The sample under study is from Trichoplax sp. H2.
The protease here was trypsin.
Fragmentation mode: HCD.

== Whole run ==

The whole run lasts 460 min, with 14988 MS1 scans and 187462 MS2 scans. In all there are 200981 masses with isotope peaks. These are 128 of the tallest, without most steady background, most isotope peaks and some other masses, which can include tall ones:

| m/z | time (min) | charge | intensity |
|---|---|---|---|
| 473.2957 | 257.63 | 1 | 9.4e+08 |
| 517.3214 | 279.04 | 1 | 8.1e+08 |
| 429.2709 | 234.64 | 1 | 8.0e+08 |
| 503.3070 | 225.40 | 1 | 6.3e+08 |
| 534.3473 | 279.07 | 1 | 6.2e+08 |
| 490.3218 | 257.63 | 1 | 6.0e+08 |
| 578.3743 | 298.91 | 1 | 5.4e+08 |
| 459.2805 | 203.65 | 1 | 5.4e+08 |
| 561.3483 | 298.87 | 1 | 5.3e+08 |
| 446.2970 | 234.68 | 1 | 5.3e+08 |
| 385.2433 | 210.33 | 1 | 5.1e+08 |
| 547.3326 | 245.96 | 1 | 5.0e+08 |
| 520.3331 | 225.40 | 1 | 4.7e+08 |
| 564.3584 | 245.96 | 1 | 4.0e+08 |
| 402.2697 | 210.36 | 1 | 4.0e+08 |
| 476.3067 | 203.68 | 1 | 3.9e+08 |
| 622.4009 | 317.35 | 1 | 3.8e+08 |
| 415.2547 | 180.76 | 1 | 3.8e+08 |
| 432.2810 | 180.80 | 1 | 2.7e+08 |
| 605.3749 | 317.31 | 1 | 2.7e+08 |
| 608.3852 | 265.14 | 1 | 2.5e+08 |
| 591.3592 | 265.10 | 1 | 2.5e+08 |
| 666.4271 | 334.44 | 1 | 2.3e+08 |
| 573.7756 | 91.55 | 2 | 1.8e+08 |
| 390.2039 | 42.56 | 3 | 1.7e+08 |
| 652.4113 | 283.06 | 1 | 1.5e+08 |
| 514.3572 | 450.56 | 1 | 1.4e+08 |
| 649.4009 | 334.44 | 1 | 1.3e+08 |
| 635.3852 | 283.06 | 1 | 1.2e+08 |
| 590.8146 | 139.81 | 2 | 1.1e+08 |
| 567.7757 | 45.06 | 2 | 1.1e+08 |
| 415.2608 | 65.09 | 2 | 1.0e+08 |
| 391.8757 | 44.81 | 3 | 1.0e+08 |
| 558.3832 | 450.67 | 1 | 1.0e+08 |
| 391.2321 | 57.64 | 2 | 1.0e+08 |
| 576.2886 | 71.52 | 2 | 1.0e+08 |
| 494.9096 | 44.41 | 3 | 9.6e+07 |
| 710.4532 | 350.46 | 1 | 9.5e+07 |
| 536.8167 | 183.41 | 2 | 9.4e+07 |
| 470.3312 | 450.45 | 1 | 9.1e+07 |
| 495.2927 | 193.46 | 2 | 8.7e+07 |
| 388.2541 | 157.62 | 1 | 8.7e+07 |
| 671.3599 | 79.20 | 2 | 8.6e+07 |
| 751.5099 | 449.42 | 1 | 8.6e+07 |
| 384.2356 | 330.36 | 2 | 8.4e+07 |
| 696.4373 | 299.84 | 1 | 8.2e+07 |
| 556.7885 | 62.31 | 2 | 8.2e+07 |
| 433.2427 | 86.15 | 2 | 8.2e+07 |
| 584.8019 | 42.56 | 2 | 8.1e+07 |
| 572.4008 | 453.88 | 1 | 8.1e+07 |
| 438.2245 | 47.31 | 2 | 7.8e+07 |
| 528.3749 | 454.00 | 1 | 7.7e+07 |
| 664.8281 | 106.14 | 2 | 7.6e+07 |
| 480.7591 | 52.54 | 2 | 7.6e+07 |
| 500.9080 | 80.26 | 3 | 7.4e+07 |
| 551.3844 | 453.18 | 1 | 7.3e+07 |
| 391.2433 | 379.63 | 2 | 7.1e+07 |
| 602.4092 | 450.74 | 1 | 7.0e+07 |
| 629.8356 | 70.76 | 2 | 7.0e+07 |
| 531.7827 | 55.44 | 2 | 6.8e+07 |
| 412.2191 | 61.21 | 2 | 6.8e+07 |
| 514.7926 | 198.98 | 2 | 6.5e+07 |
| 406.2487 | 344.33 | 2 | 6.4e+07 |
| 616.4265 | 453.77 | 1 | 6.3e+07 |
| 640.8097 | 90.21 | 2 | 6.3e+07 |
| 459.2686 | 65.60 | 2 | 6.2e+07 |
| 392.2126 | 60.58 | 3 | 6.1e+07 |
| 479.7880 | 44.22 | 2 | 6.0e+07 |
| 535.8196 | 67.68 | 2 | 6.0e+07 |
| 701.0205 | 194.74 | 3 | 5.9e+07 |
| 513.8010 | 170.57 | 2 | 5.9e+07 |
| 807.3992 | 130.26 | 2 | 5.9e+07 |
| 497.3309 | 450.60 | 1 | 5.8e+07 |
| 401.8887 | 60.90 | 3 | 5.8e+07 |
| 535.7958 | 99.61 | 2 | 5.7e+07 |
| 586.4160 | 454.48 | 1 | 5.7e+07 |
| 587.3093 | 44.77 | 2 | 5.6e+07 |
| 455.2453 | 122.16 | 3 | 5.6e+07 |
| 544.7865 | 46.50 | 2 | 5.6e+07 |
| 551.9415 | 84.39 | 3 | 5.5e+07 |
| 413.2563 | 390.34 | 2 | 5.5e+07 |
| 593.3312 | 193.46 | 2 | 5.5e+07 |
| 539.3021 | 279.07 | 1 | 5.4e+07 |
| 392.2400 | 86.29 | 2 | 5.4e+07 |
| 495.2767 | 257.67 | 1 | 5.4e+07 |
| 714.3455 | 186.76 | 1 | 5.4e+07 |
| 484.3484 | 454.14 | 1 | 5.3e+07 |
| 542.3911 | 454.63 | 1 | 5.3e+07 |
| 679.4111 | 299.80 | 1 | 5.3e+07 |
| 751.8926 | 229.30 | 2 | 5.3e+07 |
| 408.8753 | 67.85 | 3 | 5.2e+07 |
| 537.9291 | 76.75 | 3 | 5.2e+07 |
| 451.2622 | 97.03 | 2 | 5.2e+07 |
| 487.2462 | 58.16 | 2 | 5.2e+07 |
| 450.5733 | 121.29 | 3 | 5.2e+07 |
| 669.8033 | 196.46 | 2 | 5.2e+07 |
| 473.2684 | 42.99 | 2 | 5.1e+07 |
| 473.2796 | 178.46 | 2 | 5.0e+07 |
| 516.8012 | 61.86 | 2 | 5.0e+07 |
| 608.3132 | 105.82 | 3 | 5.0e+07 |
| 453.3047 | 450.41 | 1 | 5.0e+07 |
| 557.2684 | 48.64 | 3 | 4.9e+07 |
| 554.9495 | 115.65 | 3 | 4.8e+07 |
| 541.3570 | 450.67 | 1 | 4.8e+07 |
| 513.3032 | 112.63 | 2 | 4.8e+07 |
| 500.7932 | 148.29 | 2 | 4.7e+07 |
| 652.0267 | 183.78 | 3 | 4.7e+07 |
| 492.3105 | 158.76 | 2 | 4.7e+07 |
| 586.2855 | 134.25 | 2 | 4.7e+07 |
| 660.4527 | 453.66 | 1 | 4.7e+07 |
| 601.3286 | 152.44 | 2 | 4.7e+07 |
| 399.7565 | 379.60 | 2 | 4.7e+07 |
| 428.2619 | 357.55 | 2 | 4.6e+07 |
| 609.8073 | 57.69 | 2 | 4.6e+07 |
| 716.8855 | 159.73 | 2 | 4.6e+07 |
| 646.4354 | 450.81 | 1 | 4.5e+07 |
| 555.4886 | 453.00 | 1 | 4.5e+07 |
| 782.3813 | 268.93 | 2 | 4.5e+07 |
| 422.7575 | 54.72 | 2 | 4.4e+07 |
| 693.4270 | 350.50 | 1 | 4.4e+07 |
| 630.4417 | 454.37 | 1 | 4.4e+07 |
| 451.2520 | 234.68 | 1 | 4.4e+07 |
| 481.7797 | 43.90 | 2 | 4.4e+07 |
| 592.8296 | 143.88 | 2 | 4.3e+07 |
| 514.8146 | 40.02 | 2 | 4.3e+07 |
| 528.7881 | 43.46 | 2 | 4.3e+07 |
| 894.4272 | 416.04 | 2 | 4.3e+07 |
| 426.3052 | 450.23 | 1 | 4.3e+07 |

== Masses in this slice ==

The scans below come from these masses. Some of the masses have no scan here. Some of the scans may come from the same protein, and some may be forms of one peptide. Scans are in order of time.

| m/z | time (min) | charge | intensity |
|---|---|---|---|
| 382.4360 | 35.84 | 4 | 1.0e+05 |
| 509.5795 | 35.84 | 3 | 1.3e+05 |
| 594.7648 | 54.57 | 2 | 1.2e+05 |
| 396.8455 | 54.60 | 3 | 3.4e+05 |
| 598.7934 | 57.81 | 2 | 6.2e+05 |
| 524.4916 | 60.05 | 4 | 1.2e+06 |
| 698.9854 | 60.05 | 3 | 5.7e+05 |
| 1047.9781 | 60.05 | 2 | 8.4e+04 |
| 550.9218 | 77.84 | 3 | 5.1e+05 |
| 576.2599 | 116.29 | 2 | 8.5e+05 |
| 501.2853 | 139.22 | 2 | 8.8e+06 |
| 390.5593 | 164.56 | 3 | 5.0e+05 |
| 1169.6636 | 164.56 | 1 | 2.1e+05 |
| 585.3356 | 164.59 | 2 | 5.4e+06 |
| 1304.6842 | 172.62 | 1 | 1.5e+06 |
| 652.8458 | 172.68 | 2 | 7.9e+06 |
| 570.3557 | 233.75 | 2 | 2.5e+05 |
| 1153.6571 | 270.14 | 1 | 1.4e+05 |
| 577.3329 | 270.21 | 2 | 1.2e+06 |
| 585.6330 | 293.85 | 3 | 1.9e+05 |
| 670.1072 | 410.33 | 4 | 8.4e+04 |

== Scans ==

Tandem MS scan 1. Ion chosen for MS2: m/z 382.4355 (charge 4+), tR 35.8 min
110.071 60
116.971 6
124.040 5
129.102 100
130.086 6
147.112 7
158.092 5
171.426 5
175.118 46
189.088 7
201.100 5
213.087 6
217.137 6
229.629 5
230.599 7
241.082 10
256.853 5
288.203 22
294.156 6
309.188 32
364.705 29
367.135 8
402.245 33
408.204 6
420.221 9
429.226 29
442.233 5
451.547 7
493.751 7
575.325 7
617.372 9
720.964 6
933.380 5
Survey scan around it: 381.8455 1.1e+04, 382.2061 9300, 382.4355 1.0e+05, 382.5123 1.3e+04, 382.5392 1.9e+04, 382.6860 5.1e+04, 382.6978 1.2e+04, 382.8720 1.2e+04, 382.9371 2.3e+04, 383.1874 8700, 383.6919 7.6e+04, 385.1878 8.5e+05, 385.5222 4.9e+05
Assignments:
* 175.118 = y1 +R
* 288.203 = y2 +I
* 402.245 = y3 +N
* 617.372 = y5 +SK
* 309.188 = y5 2+
* 294.156 = b3 +GVH
* 408.204 = b4 +N
* 451.547 = b12 3+
* 158.092 = y1-NH3
* 364.705 = y6-H2O 2+
* 429.226 = y7-H2O 2+
* 493.751 = y8-H2O 2+
* 129.102 = a2
* 367.135 = int(HND)
* 110.071 = imm H
Interpretation: GVHNDEEESKNIR
Probability: 99%
Protein: Staphylococcal nuclease domain-containing protein 1 (TRIADDRAFT_49990, B3RRQ5, Trichoplax adhaerens)

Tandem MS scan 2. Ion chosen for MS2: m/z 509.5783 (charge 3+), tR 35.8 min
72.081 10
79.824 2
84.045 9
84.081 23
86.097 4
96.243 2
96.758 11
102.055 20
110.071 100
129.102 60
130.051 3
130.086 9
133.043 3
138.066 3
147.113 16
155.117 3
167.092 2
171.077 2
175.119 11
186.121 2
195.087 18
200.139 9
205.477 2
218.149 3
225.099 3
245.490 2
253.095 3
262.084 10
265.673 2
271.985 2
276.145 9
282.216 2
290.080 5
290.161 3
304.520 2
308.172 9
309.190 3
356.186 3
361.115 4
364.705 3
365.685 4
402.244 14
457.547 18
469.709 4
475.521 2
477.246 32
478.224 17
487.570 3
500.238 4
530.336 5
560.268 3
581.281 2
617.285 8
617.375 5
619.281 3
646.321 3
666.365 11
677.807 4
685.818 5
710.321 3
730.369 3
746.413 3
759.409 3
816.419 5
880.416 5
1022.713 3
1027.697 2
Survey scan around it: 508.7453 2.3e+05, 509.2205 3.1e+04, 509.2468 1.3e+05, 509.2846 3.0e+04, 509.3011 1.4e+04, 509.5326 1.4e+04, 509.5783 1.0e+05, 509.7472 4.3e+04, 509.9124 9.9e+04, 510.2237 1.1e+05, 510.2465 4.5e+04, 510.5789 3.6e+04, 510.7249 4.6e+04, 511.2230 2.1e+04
Same neutral mass as scan 1, at another charge and at about the same time. The peaks in common include scan 1's y1, y3, y5 and y5 2+.
Assignments:
* 175.119 = y1 +R
* 402.244 = y3 +NI
* 530.336 = y4 +K
* 265.673 = y4 2+
* 617.375 = y5 +S
* 309.190 = y5 2+
* 746.413 = y6 +E
* 560.268 = y9 2+ +DEE
* 617.285 = y10 2+ +N
* 685.818 = y11 2+ +H
* 457.547 = y11 3+
* 364.705 = y6-H2O 2+
* 276.145 = b3-H2O
* 129.102 = a2
* 72.081 = imm V
* 84.045 = imm E-H2O
* 84.081 = imm K-NH3
* 86.097 = imm L/I
* 102.055 = imm E
* 110.071 = imm H
Interpretation: GVHNDEEESKNIR
Probability: 99%
Protein: Staphylococcal nuclease domain-containing protein 1 (TRIADDRAFT_49990, B3RRQ5, Trichoplax adhaerens)

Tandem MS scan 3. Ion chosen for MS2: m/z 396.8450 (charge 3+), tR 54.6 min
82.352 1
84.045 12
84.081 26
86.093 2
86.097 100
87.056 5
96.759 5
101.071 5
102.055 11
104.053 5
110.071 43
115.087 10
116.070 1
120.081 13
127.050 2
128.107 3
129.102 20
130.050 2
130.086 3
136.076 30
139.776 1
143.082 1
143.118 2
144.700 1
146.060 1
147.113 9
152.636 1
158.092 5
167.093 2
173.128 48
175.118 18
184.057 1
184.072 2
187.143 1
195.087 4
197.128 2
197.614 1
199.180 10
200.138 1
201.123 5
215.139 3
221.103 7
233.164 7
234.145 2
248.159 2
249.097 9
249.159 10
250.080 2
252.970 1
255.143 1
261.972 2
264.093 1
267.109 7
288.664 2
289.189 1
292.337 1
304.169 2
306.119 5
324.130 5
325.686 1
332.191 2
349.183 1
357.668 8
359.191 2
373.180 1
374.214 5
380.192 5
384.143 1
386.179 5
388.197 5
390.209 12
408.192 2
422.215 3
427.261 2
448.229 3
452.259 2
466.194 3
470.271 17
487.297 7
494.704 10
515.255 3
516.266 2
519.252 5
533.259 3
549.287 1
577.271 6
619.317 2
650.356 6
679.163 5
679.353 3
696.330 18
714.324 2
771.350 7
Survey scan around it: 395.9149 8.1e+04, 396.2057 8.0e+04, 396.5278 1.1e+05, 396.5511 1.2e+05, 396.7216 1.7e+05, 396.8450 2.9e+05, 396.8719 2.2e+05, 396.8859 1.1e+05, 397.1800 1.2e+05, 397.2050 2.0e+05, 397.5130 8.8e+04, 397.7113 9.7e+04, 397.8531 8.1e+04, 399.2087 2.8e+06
Assignments:
* 175.118 = y1 +R
* 448.229 = y3 +SW
* 577.271 = y4 +E
* 714.324 = y5 +H
* 357.668 = y5 2+
* 771.350 = y6 +G
* 386.179 = y6 2+
* 466.194 = y7 2+ +C[Carbamidomethyl]
* 494.704 = y8 2+ +G
* 201.123 = b2 +SL
* 158.092 = y1-NH3
* 173.128 = a2
* 167.093 = int(GH-CO)
* 195.087 = int(GH)
* 249.097 = int(HE-H2O)
* 267.109 = int(HE)
* 306.119 = int(GHE-H2O)
* 324.130 = int(GHE)
* 84.045 = imm E-H2O
* 86.097 = imm L/I
* 102.055 = imm E
* 110.071 = imm H
Interpretation: SLGC[Carbamidomethyl]GHESWR
Probability: 99%
Protein: Uncharacterized protein (TRIADDRAFT_62728, B3SEP3, Trichoplax adhaerens)

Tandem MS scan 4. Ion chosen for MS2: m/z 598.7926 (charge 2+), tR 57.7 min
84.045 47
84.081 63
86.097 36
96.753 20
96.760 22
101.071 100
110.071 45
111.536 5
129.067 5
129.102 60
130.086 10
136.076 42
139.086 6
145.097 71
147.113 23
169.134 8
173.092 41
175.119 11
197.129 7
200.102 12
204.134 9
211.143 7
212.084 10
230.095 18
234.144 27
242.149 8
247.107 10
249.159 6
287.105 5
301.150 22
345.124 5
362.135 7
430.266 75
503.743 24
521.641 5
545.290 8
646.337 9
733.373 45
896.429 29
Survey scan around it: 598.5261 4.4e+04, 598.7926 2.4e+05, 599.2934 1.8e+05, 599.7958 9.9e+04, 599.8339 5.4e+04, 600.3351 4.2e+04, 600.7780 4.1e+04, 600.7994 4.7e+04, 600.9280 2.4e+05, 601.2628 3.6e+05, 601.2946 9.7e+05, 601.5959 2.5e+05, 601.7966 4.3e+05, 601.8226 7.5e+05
Assignments:
* 147.113 = y1 +K
* 234.144 = y2 +S
* 430.266 = y4 +PV
* 545.290 = y5 +D
* 646.337 = y6 +T
* 733.373 = y7 +S
* 896.429 = y8 +Y
* 173.092 = b2 +TA
* 301.150 = b3 +Q
* 129.102 = y1-H2O
* 130.086 = y1-NH3
* 503.743 = y9-H2O 2+
* 145.097 = a2
* 169.134 = int(PV-CO)
* 197.129 = int(PV)
* 200.102 = int(AQ)
* 84.045 = imm Q-NH3
* 84.081 = imm K-NH3
* 101.071 = imm Q
* 136.076 = imm Y
Interpretation: TAQYSTDPVSK
Probability: 99%
Protein: Uncharacterized protein (TRIADDRAFT_62728, B3SEP3, Trichoplax adhaerens)

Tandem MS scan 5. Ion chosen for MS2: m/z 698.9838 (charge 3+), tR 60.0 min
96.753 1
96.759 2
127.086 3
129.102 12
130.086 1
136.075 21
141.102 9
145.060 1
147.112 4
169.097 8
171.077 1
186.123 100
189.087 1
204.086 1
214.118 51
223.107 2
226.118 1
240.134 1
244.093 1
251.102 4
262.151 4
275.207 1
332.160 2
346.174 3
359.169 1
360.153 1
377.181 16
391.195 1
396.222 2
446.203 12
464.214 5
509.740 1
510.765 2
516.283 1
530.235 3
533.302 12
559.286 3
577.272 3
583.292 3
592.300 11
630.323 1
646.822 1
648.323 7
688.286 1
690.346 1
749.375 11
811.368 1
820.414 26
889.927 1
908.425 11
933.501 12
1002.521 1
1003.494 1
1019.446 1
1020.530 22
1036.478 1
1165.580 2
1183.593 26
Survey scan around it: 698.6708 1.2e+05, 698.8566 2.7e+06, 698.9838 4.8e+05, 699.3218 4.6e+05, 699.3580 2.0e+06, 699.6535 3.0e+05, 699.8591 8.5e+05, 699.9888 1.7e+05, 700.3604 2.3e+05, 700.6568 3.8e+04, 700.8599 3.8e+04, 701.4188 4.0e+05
Assignments:
* 262.151 = y2 +SR
* 391.195 = y3 +E
* 577.272 = y4 +W
* 811.368 = y6 +YA
* 908.425 = y7 +P
* 1036.478 = y8 +Q
* 889.927 = y14 2+
* 145.060 = b2 +SG
* 223.107 = b5 2+ +DGK
* 688.286 = b7 +QD
* 530.235 = b10 2+ +QKD
* 446.203 = y7-NH3 2+
* 1019.446 = y8-NH3
* 509.740 = y8-H2O 2+
* 464.214 = b9-NH3 2+
* 136.075 = imm Y
Interpretation: SGDGKQDQKDQPYAWESR
Probability: 90%
Protein: Staphylococcal nuclease domain-containing protein 1 (TRIADDRAFT_49990, B3RRQ5, Trichoplax adhaerens)
Probably co-isolated: NVYSIATDGSNKK [z=2] - y1 147.112, b2 214.118, y2 275.207, b3 377.181, y5 533.302, y7 749.375, y8 820.414, y9 933.501, y10 1020.530, y11 1183.593

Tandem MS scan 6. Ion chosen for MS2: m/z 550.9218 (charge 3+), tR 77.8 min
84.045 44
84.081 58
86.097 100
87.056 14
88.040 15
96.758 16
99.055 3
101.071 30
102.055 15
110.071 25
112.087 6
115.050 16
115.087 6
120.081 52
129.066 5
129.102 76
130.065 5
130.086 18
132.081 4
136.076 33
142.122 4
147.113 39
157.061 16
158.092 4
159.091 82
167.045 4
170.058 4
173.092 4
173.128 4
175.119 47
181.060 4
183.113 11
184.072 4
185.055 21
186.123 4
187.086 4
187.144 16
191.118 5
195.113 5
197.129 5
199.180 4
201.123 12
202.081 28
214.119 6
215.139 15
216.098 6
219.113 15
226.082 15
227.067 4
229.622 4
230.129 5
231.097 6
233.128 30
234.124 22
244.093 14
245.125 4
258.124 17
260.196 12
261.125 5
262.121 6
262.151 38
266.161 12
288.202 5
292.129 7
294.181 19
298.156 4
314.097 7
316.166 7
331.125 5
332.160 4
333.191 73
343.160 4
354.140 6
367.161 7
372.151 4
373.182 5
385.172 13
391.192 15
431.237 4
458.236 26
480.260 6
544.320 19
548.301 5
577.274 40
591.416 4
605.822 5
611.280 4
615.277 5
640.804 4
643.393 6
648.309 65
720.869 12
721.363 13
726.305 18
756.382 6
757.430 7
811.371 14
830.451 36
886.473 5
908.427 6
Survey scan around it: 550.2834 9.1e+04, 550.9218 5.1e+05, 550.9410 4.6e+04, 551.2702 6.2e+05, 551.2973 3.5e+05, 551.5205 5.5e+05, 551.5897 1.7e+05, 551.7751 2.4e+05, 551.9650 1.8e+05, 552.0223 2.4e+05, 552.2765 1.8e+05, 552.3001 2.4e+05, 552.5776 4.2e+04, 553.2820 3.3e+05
Relative to scan 5, the neutral mass is about 444.19 Da lighter. Recurring here: scan 5's y2, y3, y4, y6 and y7. Moved by the same mass: scan 5's b7 to 244.093 (b2 here).
Assignments:
* 175.119 = y1 +R
* 262.151 = y2 +S
* 391.192 = y3 +E
* 577.274 = y4 +W
* 648.309 = y5 +A
* 811.371 = y6 +Y
* 908.427 = y7 +P
* 244.093 = b2 +QD
* 372.151 = b3 +Q
* 615.277 = b5 +KD
* 158.092 = y1-NH3
* 245.125 = y2-NH3
* 373.182 = y3-H2O
* 226.082 = b2-H2O
* 227.067 = b2-NH3
* 354.140 = b3-H2O
* 726.305 = b6-NH3
* 101.071 = a1
* 216.098 = a2
* 332.160 = int(PYA)
* 84.045 = imm E-H2O
* 84.081 = imm K-NH3
* 88.040 = imm D
* 102.055 = imm E
* 112.087 = imm R-NH3
* 136.076 = imm Y
* 159.091 = imm W
Interpretation: QDQKDQPYAWESR
Probability: 99%
Protein: Staphylococcal nuclease domain-containing protein 1 (TRIADDRAFT_49990, B3RRQ5, Trichoplax adhaerens)

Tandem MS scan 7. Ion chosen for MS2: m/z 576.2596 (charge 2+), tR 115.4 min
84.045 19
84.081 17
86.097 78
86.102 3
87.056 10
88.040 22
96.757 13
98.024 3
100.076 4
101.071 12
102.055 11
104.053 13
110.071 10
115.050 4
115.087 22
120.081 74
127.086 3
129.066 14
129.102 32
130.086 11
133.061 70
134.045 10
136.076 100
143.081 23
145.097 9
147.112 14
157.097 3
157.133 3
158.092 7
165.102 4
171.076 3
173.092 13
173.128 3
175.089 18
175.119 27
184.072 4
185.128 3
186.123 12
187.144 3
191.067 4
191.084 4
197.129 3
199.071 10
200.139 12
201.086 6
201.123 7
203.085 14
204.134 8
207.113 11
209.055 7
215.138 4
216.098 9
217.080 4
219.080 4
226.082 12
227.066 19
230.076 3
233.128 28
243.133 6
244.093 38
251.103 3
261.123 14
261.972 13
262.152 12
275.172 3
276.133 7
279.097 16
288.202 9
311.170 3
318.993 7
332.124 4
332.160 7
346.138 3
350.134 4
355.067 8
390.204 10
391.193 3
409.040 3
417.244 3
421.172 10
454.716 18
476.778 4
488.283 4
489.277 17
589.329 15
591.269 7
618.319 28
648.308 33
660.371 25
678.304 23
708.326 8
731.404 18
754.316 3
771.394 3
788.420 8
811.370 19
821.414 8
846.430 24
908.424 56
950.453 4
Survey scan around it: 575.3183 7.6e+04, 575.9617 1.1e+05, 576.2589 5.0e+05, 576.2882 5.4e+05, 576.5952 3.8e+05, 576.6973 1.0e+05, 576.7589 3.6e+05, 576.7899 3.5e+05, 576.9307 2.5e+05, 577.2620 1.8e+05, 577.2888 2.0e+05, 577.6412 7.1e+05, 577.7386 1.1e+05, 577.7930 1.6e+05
Compared with scan 6, this peptide measures about 499.24 Da lighter. Shared peaks include that scan's y1, y2, y3, y5, y6 and y7.
Assignments:
* 175.119 = y1 +R
* 262.152 = y2 +S
* 391.193 = y3 +E
* 648.308 = y5 +AW
* 811.370 = y6 +Y
* 908.424 = y7 +P
* 454.716 = y7 2+
* 244.093 = b2 +DQ
* 158.092 = y1-NH3
* 226.082 = b2-H2O
* 227.066 = b2-NH3
* 88.040 = a1
* 216.098 = a2
* 332.160 = int(PYA)
* 84.045 = imm E-H2O
* 101.071 = imm Q
* 102.055 = imm E
* 136.076 = imm Y
Interpretation: DQPYAWESR
Probability: 99%
Protein: Staphylococcal nuclease domain-containing protein 1 (TRIADDRAFT_49990, B3RRQ5, Trichoplax adhaerens)
Probably co-isolated: AAYDIEVNTR [z=2] - b2 143.081, b4 421.172, y4 489.277, y5 618.319, y6 731.404, y7 846.430

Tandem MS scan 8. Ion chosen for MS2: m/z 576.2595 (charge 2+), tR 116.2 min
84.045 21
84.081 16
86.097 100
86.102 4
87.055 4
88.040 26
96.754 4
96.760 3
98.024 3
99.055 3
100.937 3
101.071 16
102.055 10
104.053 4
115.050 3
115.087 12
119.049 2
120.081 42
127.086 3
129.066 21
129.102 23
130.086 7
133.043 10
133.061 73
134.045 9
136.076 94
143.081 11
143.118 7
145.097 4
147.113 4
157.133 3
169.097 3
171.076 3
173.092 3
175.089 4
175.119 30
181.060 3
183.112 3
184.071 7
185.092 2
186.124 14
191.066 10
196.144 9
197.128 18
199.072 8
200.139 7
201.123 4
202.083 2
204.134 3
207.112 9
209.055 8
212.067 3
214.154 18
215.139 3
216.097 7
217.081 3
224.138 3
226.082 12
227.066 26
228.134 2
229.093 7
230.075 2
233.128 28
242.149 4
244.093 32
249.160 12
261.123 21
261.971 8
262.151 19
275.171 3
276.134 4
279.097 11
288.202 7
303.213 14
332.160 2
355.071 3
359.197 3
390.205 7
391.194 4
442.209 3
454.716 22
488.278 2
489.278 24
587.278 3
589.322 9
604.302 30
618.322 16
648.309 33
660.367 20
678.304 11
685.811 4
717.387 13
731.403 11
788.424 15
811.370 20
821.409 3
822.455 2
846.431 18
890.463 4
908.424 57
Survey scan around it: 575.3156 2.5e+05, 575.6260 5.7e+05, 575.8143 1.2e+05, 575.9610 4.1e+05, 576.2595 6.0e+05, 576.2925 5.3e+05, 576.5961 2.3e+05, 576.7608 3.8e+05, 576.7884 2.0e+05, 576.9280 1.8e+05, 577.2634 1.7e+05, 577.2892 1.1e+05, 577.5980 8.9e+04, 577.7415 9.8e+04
The same precursor as scan 7. Shared peaks include that scan's b2, y1, y2, y3, y5, y6, y7 and y7 2+.
Assignments:
* 175.119 = y1 +R
* 262.151 = y2 +S
* 391.194 = y3 +E
* 648.309 = y5 +AW
* 811.370 = y6 +Y
* 908.424 = y7 +P
* 454.716 = y7 2+
* 244.093 = b2 +DQ
* 226.082 = b2-H2O
* 227.066 = b2-NH3
* 88.040 = a1
* 216.097 = a2
* 332.160 = int(PYA)
* 84.045 = imm E-H2O
* 101.071 = imm Q
* 102.055 = imm E
* 136.076 = imm Y
Interpretation: DQPYAWESR
Probability: 99%
Protein: Staphylococcal nuclease domain-containing protein 1 (TRIADDRAFT_49990, B3RRQ5, Trichoplax adhaerens)
Probably co-isolated: AAYDIEVNTR [z=2] - b2 143.081, y4 489.278, y5 618.322, y6 731.403, y7 846.431

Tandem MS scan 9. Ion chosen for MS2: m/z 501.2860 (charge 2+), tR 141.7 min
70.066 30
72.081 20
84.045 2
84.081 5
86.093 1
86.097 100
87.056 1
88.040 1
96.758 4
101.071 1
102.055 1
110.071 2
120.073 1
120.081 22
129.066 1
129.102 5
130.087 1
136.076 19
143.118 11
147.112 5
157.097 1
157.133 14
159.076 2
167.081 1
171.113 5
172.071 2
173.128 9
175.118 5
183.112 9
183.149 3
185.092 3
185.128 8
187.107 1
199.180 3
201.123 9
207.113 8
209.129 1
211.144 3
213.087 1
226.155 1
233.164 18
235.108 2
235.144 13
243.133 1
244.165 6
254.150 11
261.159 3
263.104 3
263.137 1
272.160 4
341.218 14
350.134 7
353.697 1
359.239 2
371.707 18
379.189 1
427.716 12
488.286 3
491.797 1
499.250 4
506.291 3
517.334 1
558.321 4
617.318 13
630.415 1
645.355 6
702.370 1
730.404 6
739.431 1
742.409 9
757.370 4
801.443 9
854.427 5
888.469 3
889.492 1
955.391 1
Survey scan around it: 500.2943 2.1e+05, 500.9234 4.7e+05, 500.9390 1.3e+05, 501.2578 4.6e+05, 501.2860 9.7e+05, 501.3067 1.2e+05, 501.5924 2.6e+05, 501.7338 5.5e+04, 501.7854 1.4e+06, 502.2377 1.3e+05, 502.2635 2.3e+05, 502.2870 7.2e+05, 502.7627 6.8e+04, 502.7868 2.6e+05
Assignments:
* 175.118 = y1 +R
* 359.239 = y3 +IA
* 488.286 = y4 +E
* 617.318 = y5 +E
* 730.404 = y6 +I
* 801.443 = y7 +A
* 888.469 = y8 +S
* 201.123 = b2 +LS
* 272.160 = b3 +A
* 183.112 = b2-H2O
* 254.150 = b3-H2O
* 173.128 = a2
* 244.165 = a3
* 84.045 = imm E-H2O
* 86.097 = imm L/I
* 102.055 = imm E
Interpretation: LSAIEEIAR
Probability: 99%
Protein: Staphylococcal nuclease domain-containing protein 1 (TRIADDRAFT_49990, B3RRQ5, Trichoplax adhaerens)

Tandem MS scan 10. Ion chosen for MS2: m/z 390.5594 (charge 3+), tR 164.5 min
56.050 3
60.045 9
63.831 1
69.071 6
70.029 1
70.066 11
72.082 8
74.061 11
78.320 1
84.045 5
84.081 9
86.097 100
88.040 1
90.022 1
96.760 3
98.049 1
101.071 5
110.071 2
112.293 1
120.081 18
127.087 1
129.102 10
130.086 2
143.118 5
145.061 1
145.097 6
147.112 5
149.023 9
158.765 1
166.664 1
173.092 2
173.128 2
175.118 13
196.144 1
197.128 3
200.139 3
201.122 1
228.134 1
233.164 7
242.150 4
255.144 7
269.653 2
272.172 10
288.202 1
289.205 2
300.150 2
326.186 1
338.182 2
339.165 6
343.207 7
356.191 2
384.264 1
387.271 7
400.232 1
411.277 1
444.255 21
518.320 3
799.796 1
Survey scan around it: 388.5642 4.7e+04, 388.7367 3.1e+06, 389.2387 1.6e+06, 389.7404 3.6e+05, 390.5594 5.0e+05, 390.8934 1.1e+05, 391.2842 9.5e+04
Assignments:
* 175.118 = y1 +R
* 272.172 = y2 +P
* 343.207 = y3 +A
* 444.255 = y4 +T
* 242.150 = b2 +QL
* 356.191 = b3 +N
* 255.144 = y2-NH3
* 326.186 = y3-NH3
* 338.182 = b3-H2O
* 339.165 = b3-NH3
* 101.071 = a1
* 145.061 = int(SG)
* 145.097 = int(TA-CO)
* 173.092 = int(TA)
* 173.128 = int(LS-CO)
* 200.139 = int(LN-CO)
* 201.122 = int(LS)
* 228.134 = int(LN)
* 60.045 = imm S
* 70.066 = imm P
* 74.061 = imm T
* 84.045 = imm Q-NH3
* 86.097 = imm L/I
Interpretation: QLNLSGITAPR
Probability: 99%
Protein: Staphylococcal nuclease domain-containing protein 1 (TRIADDRAFT_49990, B3RRQ5, Trichoplax adhaerens)

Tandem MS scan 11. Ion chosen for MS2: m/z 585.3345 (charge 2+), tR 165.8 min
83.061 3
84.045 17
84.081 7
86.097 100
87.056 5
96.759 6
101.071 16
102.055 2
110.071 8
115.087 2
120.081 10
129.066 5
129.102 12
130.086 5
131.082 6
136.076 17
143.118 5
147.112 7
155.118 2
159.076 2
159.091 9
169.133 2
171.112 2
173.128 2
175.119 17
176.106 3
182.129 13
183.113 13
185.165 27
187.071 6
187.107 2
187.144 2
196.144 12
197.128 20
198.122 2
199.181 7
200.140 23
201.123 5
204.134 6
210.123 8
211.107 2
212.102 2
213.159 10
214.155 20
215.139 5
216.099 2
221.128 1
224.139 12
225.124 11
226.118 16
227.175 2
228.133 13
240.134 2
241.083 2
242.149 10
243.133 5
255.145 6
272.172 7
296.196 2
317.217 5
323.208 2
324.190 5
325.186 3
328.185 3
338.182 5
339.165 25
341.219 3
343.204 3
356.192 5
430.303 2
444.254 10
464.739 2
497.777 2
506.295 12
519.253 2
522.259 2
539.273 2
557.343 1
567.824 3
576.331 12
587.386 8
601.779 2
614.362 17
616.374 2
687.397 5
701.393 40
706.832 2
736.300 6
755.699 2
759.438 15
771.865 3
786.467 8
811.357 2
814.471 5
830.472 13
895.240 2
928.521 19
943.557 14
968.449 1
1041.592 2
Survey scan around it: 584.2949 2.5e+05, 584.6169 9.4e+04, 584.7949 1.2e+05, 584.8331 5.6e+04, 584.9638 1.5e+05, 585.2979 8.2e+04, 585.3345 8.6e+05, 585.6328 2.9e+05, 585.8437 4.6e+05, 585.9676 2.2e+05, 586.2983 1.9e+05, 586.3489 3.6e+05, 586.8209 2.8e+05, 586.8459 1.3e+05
Same neutral mass as scan 10, in a different charge state. Shared peaks include that scan's b2, b3, y1, y2, y3 and y4.
Assignments:
* 175.119 = y1 +R
* 272.172 = y2 +P
* 343.204 = y3 +A
* 444.254 = y4 +T
* 557.343 = y5 +I
* 614.362 = y6 +G
* 701.393 = y7 +S
* 814.471 = y8 +L
* 928.521 = y9 +N
* 1041.592 = y10 +L
* 242.149 = b2 +QL
* 356.192 = b3 +N
* 255.145 = y2-NH3
* 224.139 = b2-H2O
* 225.124 = b2-NH3
* 338.182 = b3-H2O
* 339.165 = b3-NH3
* 539.273 = b5-NH3
* 101.071 = a1
* 214.155 = a2
* 576.331 = p-H2O 2+
* 143.118 = int(GI-CO)
* 171.112 = int(GI)
* 173.128 = int(LS-CO)
* 183.113 = int(LS-H2O)
* 187.144 = int(IT-CO)
* 197.128 = int(IT-H2O)
* 200.140 = int(LN-CO)
* 201.123 = int(LS)
* 215.139 = int(IT)
* 228.133 = int(LN)
* 341.219 = int(LNL)
* 84.045 = imm Q-NH3
* 86.097 = imm L/I
* 87.056 = imm N
Interpretation: QLNLSGITAPR
Probability: 99%
Protein: Staphylococcal nuclease domain-containing protein 1 (TRIADDRAFT_49990, B3RRQ5, Trichoplax adhaerens)

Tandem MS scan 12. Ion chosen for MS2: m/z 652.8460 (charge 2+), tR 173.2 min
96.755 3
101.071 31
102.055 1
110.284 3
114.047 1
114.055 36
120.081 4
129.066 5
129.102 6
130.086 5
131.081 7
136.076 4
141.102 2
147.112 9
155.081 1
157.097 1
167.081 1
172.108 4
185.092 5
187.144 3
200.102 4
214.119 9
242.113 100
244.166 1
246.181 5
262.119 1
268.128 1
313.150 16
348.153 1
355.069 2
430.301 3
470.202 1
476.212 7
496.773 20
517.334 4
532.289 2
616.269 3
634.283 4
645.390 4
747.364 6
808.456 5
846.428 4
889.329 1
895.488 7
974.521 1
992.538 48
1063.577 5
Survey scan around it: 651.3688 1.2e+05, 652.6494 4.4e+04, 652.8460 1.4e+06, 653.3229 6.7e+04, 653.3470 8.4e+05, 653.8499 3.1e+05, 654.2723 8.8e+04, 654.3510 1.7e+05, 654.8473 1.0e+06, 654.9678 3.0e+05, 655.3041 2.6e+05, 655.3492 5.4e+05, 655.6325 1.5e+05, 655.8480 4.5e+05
Assignments:
* 147.112 = y1 +K
* 246.181 = y2 +V
* 430.301 = y4 +AI
* 517.334 = y5 +S
* 645.390 = y6 +Q
* 808.456 = y7 +Y
* 895.488 = y8 +S
* 992.538 = y9 +P
* 496.773 = y9 2+
* 1063.577 = y10 +A
* 532.289 = y10 2+
* 114.055 = b1 +[Acetyl]-A
* 242.113 = b2 +Q
* 313.150 = b3 +A
* 129.102 = y1-H2O
* 130.086 = y1-NH3
* 974.521 = y9-H2O
* 214.119 = a2
* 157.097 = int(PS-CO)
* 167.081 = int(PS-H2O)
* 172.108 = int(QA-CO)
* 185.092 = int(PS)
* 200.102 = int(QA)
* 348.153 = int(PSY)
* 476.212 = int(PSYQ)
* 634.283 = int(PSYQSA)
* 101.071 = imm Q
* 136.076 = imm Y
Interpretation: [Acetyl]-AQAPSYQSAIVK
Probability: 99%
Protein: Staphylococcal nuclease domain-containing protein 1 (TRIADDRAFT_49990, B3RRQ5, Trichoplax adhaerens)

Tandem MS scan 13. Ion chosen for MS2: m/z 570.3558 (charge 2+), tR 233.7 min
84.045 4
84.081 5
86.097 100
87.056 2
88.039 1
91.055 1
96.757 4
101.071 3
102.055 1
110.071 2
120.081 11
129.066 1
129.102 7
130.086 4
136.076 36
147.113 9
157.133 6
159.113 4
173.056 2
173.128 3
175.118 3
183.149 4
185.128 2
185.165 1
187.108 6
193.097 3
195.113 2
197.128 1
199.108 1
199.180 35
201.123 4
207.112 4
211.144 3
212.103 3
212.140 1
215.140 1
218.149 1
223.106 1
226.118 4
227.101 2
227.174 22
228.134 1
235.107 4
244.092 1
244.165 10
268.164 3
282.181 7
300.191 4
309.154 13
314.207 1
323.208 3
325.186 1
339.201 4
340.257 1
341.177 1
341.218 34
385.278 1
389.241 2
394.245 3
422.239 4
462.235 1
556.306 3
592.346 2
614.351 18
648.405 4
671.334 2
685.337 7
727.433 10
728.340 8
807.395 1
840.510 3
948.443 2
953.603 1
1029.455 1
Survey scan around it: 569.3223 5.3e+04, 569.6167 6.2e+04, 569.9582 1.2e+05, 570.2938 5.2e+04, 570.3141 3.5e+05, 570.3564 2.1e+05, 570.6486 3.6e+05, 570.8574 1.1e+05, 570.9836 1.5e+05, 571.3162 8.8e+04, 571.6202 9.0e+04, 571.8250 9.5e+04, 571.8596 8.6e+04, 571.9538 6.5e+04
Assignments:
* 147.113 = y1 +K
* 389.241 = y3 +LE
* 614.351 = y5 +PQ
* 727.433 = y6 +L
* 840.510 = y7 +I
* 953.603 = y8 +L
* 187.108 = b2 +VS
* 300.191 = b3 +L
* 129.102 = y1-H2O
* 130.086 = y1-NH3
* 282.181 = b3-H2O
* 159.113 = a2
* 314.207 = int(SLI)
* 339.201 = int(LPQ)
* 340.257 = int(LIL)
* 84.045 = imm E-H2O
* 84.081 = imm K-NH3
* 86.097 = imm L/I
* 101.071 = imm Q
* 102.055 = imm E
Interpretation: VSLILPQLEK
Probability: 99%
Protein: U2A'/phosphoprotein 32 family A C-terminal domain-containing protein (TRIADDRAFT_52163, B3RLY1, Trichoplax adhaerens)

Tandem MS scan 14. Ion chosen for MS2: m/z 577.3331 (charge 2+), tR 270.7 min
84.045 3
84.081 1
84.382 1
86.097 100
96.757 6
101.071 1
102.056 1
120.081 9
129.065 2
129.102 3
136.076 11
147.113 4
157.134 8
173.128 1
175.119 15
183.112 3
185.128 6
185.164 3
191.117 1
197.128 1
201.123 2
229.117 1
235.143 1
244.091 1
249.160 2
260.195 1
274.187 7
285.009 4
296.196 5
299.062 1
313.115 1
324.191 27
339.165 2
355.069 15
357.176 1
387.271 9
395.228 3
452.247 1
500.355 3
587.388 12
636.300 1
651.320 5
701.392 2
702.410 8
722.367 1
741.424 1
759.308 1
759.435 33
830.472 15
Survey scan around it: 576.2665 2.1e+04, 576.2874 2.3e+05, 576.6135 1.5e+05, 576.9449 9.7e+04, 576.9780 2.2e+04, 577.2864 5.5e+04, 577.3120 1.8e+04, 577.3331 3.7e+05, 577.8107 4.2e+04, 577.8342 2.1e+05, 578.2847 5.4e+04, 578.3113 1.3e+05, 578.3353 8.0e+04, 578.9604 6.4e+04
Assignments:
* 175.119 = y1 +R
* 274.187 = y2 +V
* 387.271 = y3 +I
* 500.355 = y4 +I
* 587.388 = y5 +S
* 702.410 = y6 +D
* 759.435 = y7 +G
* 830.472 = y8 +A
* 324.191 = b3 +[Gln->pyro-Glu]-QVL
* 395.228 = b4 +A
* 452.247 = b5 +G
* 741.424 = y7-H2O
* 636.300 = b7-H2O
* 84.045 = a1
* 183.112 = a2
* 296.196 = a3
* 129.065 = int(AG)
* 157.134 = int(LA-CO)
* 173.128 = int(SI-CO)
* 185.128 = int(LA)
* 201.123 = int(SI)
* 244.091 = int(AGD)
* 357.176 = int(LAGD)
* 86.097 = imm L/I
* 101.071 = imm Q
Interpretation: [Gln->pyro-Glu]-QVLAGDSIIVR
Probability: 99%
Protein: Staphylococcal nuclease domain-containing protein 1 (TRIADDRAFT_49990, B3RRQ5, Trichoplax adhaerens)

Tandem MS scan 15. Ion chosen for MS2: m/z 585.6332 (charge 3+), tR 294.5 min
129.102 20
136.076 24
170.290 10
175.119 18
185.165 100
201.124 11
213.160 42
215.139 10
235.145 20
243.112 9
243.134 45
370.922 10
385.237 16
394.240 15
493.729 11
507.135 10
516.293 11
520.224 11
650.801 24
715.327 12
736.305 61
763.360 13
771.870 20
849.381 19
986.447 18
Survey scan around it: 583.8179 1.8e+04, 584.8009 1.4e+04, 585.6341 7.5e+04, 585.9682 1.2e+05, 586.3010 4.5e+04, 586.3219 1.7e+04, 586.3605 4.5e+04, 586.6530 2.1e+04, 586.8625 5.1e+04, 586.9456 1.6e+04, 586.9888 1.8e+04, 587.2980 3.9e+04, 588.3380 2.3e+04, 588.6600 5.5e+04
Assignments: no assignments
Interpretation: none found

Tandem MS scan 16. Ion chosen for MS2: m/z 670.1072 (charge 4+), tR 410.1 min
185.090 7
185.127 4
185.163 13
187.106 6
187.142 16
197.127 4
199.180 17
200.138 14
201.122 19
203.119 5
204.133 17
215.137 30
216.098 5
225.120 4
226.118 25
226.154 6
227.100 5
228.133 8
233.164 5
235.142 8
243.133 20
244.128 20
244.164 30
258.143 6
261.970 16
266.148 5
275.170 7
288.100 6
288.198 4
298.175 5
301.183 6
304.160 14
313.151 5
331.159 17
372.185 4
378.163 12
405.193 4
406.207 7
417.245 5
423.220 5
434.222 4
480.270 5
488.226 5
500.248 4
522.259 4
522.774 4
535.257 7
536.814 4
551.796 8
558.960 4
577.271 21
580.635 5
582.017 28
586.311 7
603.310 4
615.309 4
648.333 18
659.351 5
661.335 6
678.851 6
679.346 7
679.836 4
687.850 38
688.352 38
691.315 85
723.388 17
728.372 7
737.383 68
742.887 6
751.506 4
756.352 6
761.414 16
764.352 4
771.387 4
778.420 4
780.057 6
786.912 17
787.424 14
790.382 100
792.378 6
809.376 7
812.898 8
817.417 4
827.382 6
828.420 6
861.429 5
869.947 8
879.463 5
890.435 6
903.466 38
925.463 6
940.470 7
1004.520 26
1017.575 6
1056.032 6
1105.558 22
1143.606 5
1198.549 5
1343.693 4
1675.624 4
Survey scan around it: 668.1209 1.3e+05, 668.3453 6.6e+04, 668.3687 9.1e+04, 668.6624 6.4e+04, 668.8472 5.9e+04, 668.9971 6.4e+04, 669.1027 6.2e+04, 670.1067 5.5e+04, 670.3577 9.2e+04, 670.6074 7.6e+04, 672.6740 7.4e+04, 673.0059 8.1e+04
Assignments:
* 304.160 = y2 +ER
* 417.245 = y3 +L
* 577.271 = y4 +C[Carbamidomethyl]
* 691.315 = y5 +N
* 790.382 = y6 +V
* 903.466 = y7 +L
* 1004.520 = y8 +T
* 1105.558 = y9 +T
* 244.128 = b2 +DK
* 331.159 = b3 +S
* 890.435 = b8
* 551.796 = b10 2+ +IV
* 687.850 = b13 2+ +NTG
* 737.383 = b14 2+ +V
* 786.912 = b15 2+ +V
* 1343.693 = y12-NH3
* 226.118 = b2-H2O
* 227.100 = b2-NH3
* 313.151 = b3-H2O
* 678.851 = b13-H2O 2+
* 728.372 = b14-H2O 2+
* 185.090 = int(SP)
* 187.142 = int(TL-CO)
* 197.127 = int(TL-H2O)
* 201.122 = int(VT)
* 215.137 = int(TL)
* 216.098 = int(NT)
* 225.120 = int(LE-H2O)
* 243.133 = int(LE)
* 258.143 = int(TGV)
* 372.185 = int(VNTG)
* 423.220 = int(PPID)
* 688.352 = b13 2+ isotope
Interpretation: DKSPPIDHIVNTGVVTTLVNC[Carbamidomethyl]LER
Probability: 99%
Protein: Importin subunit alpha (TRIADDRAFT_23692, B3RUB5, Trichoplax adhaerens)

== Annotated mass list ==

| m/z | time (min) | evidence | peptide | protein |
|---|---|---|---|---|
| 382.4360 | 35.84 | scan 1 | GVHNDEEESKNIR | Staphylococcal nuclease domain-containing protein 1 (B3RRQ5) |
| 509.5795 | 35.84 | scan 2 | GVHNDEEESKNIR | Staphylococcal nuclease domain-containing protein 1 (B3RRQ5) |
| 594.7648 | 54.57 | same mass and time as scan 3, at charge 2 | SLGC[Carbamidomethyl]GHESWR | Uncharacterized protein (B3SEP3) |
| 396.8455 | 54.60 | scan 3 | SLGC[Carbamidomethyl]GHESWR | Uncharacterized protein (B3SEP3) |
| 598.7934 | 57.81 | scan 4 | TAQYSTDPVSK | Uncharacterized protein (B3SEP3) |
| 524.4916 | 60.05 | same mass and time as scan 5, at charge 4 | SGDGKQDQKDQPYAWESR | Staphylococcal nuclease domain-containing protein 1 (B3RRQ5) |
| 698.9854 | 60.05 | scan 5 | SGDGKQDQKDQPYAWESR | Staphylococcal nuclease domain-containing protein 1 (B3RRQ5) |
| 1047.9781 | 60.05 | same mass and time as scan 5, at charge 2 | SGDGKQDQKDQPYAWESR | Staphylococcal nuclease domain-containing protein 1 (B3RRQ5) |
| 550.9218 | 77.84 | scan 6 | QDQKDQPYAWESR | Staphylococcal nuclease domain-containing protein 1 (B3RRQ5) |
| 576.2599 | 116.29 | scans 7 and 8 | DQPYAWESR | Staphylococcal nuclease domain-containing protein 1 (B3RRQ5) |
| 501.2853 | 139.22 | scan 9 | LSAIEEIAR | Staphylococcal nuclease domain-containing protein 1 (B3RRQ5) |
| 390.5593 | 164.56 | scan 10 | QLNLSGITAPR | Staphylococcal nuclease domain-containing protein 1 (B3RRQ5) |
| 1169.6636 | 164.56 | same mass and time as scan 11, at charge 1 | QLNLSGITAPR | Staphylococcal nuclease domain-containing protein 1 (B3RRQ5) |
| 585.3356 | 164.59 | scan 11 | QLNLSGITAPR | Staphylococcal nuclease domain-containing protein 1 (B3RRQ5) |
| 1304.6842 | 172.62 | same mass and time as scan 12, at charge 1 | [Acetyl]-AQAPSYQSAIVK | Staphylococcal nuclease domain-containing protein 1 (B3RRQ5) |
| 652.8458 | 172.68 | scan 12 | [Acetyl]-AQAPSYQSAIVK | Staphylococcal nuclease domain-containing protein 1 (B3RRQ5) |
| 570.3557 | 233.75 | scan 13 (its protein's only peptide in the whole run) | VSLILPQLEK | U2A'/phosphoprotein 32 family A C-terminal domain-containing protein (B3RLY1) (rests on one peptide) |
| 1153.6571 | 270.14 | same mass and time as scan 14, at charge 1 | [Gln->pyro-Glu]-QVLAGDSIIVR | Staphylococcal nuclease domain-containing protein 1 (B3RRQ5) |
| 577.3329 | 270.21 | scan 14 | [Gln->pyro-Glu]-QVLAGDSIIVR | Staphylococcal nuclease domain-containing protein 1 (B3RRQ5) |
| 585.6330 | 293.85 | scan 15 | no label | - |
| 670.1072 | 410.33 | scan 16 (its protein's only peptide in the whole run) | DKSPPIDHIVNTGVVTTLVNC[Carbamidomethyl]LER | Importin subunit alpha (B3RUB5) (rests on one peptide) |

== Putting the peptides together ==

- Scans 1, 2, 5, 6, 7, 8, 9, 10, 11, 12 and 14: 8 peptides of Staphylococcal nuclease domain-containing protein 1 (TRIADDRAFT_49990, B3RRQ5, Trichoplax adhaerens). These scans cover residues 2-24, 36-46, 51-68, 131-139 and 144-156 of its 793 residues.
- Scans 3 and 4: 2 peptides of Uncharacterized protein (TRIADDRAFT_62728, B3SEP3, Trichoplax adhaerens). These scans cover residues 179-188 and 362-372 of its 764 residues.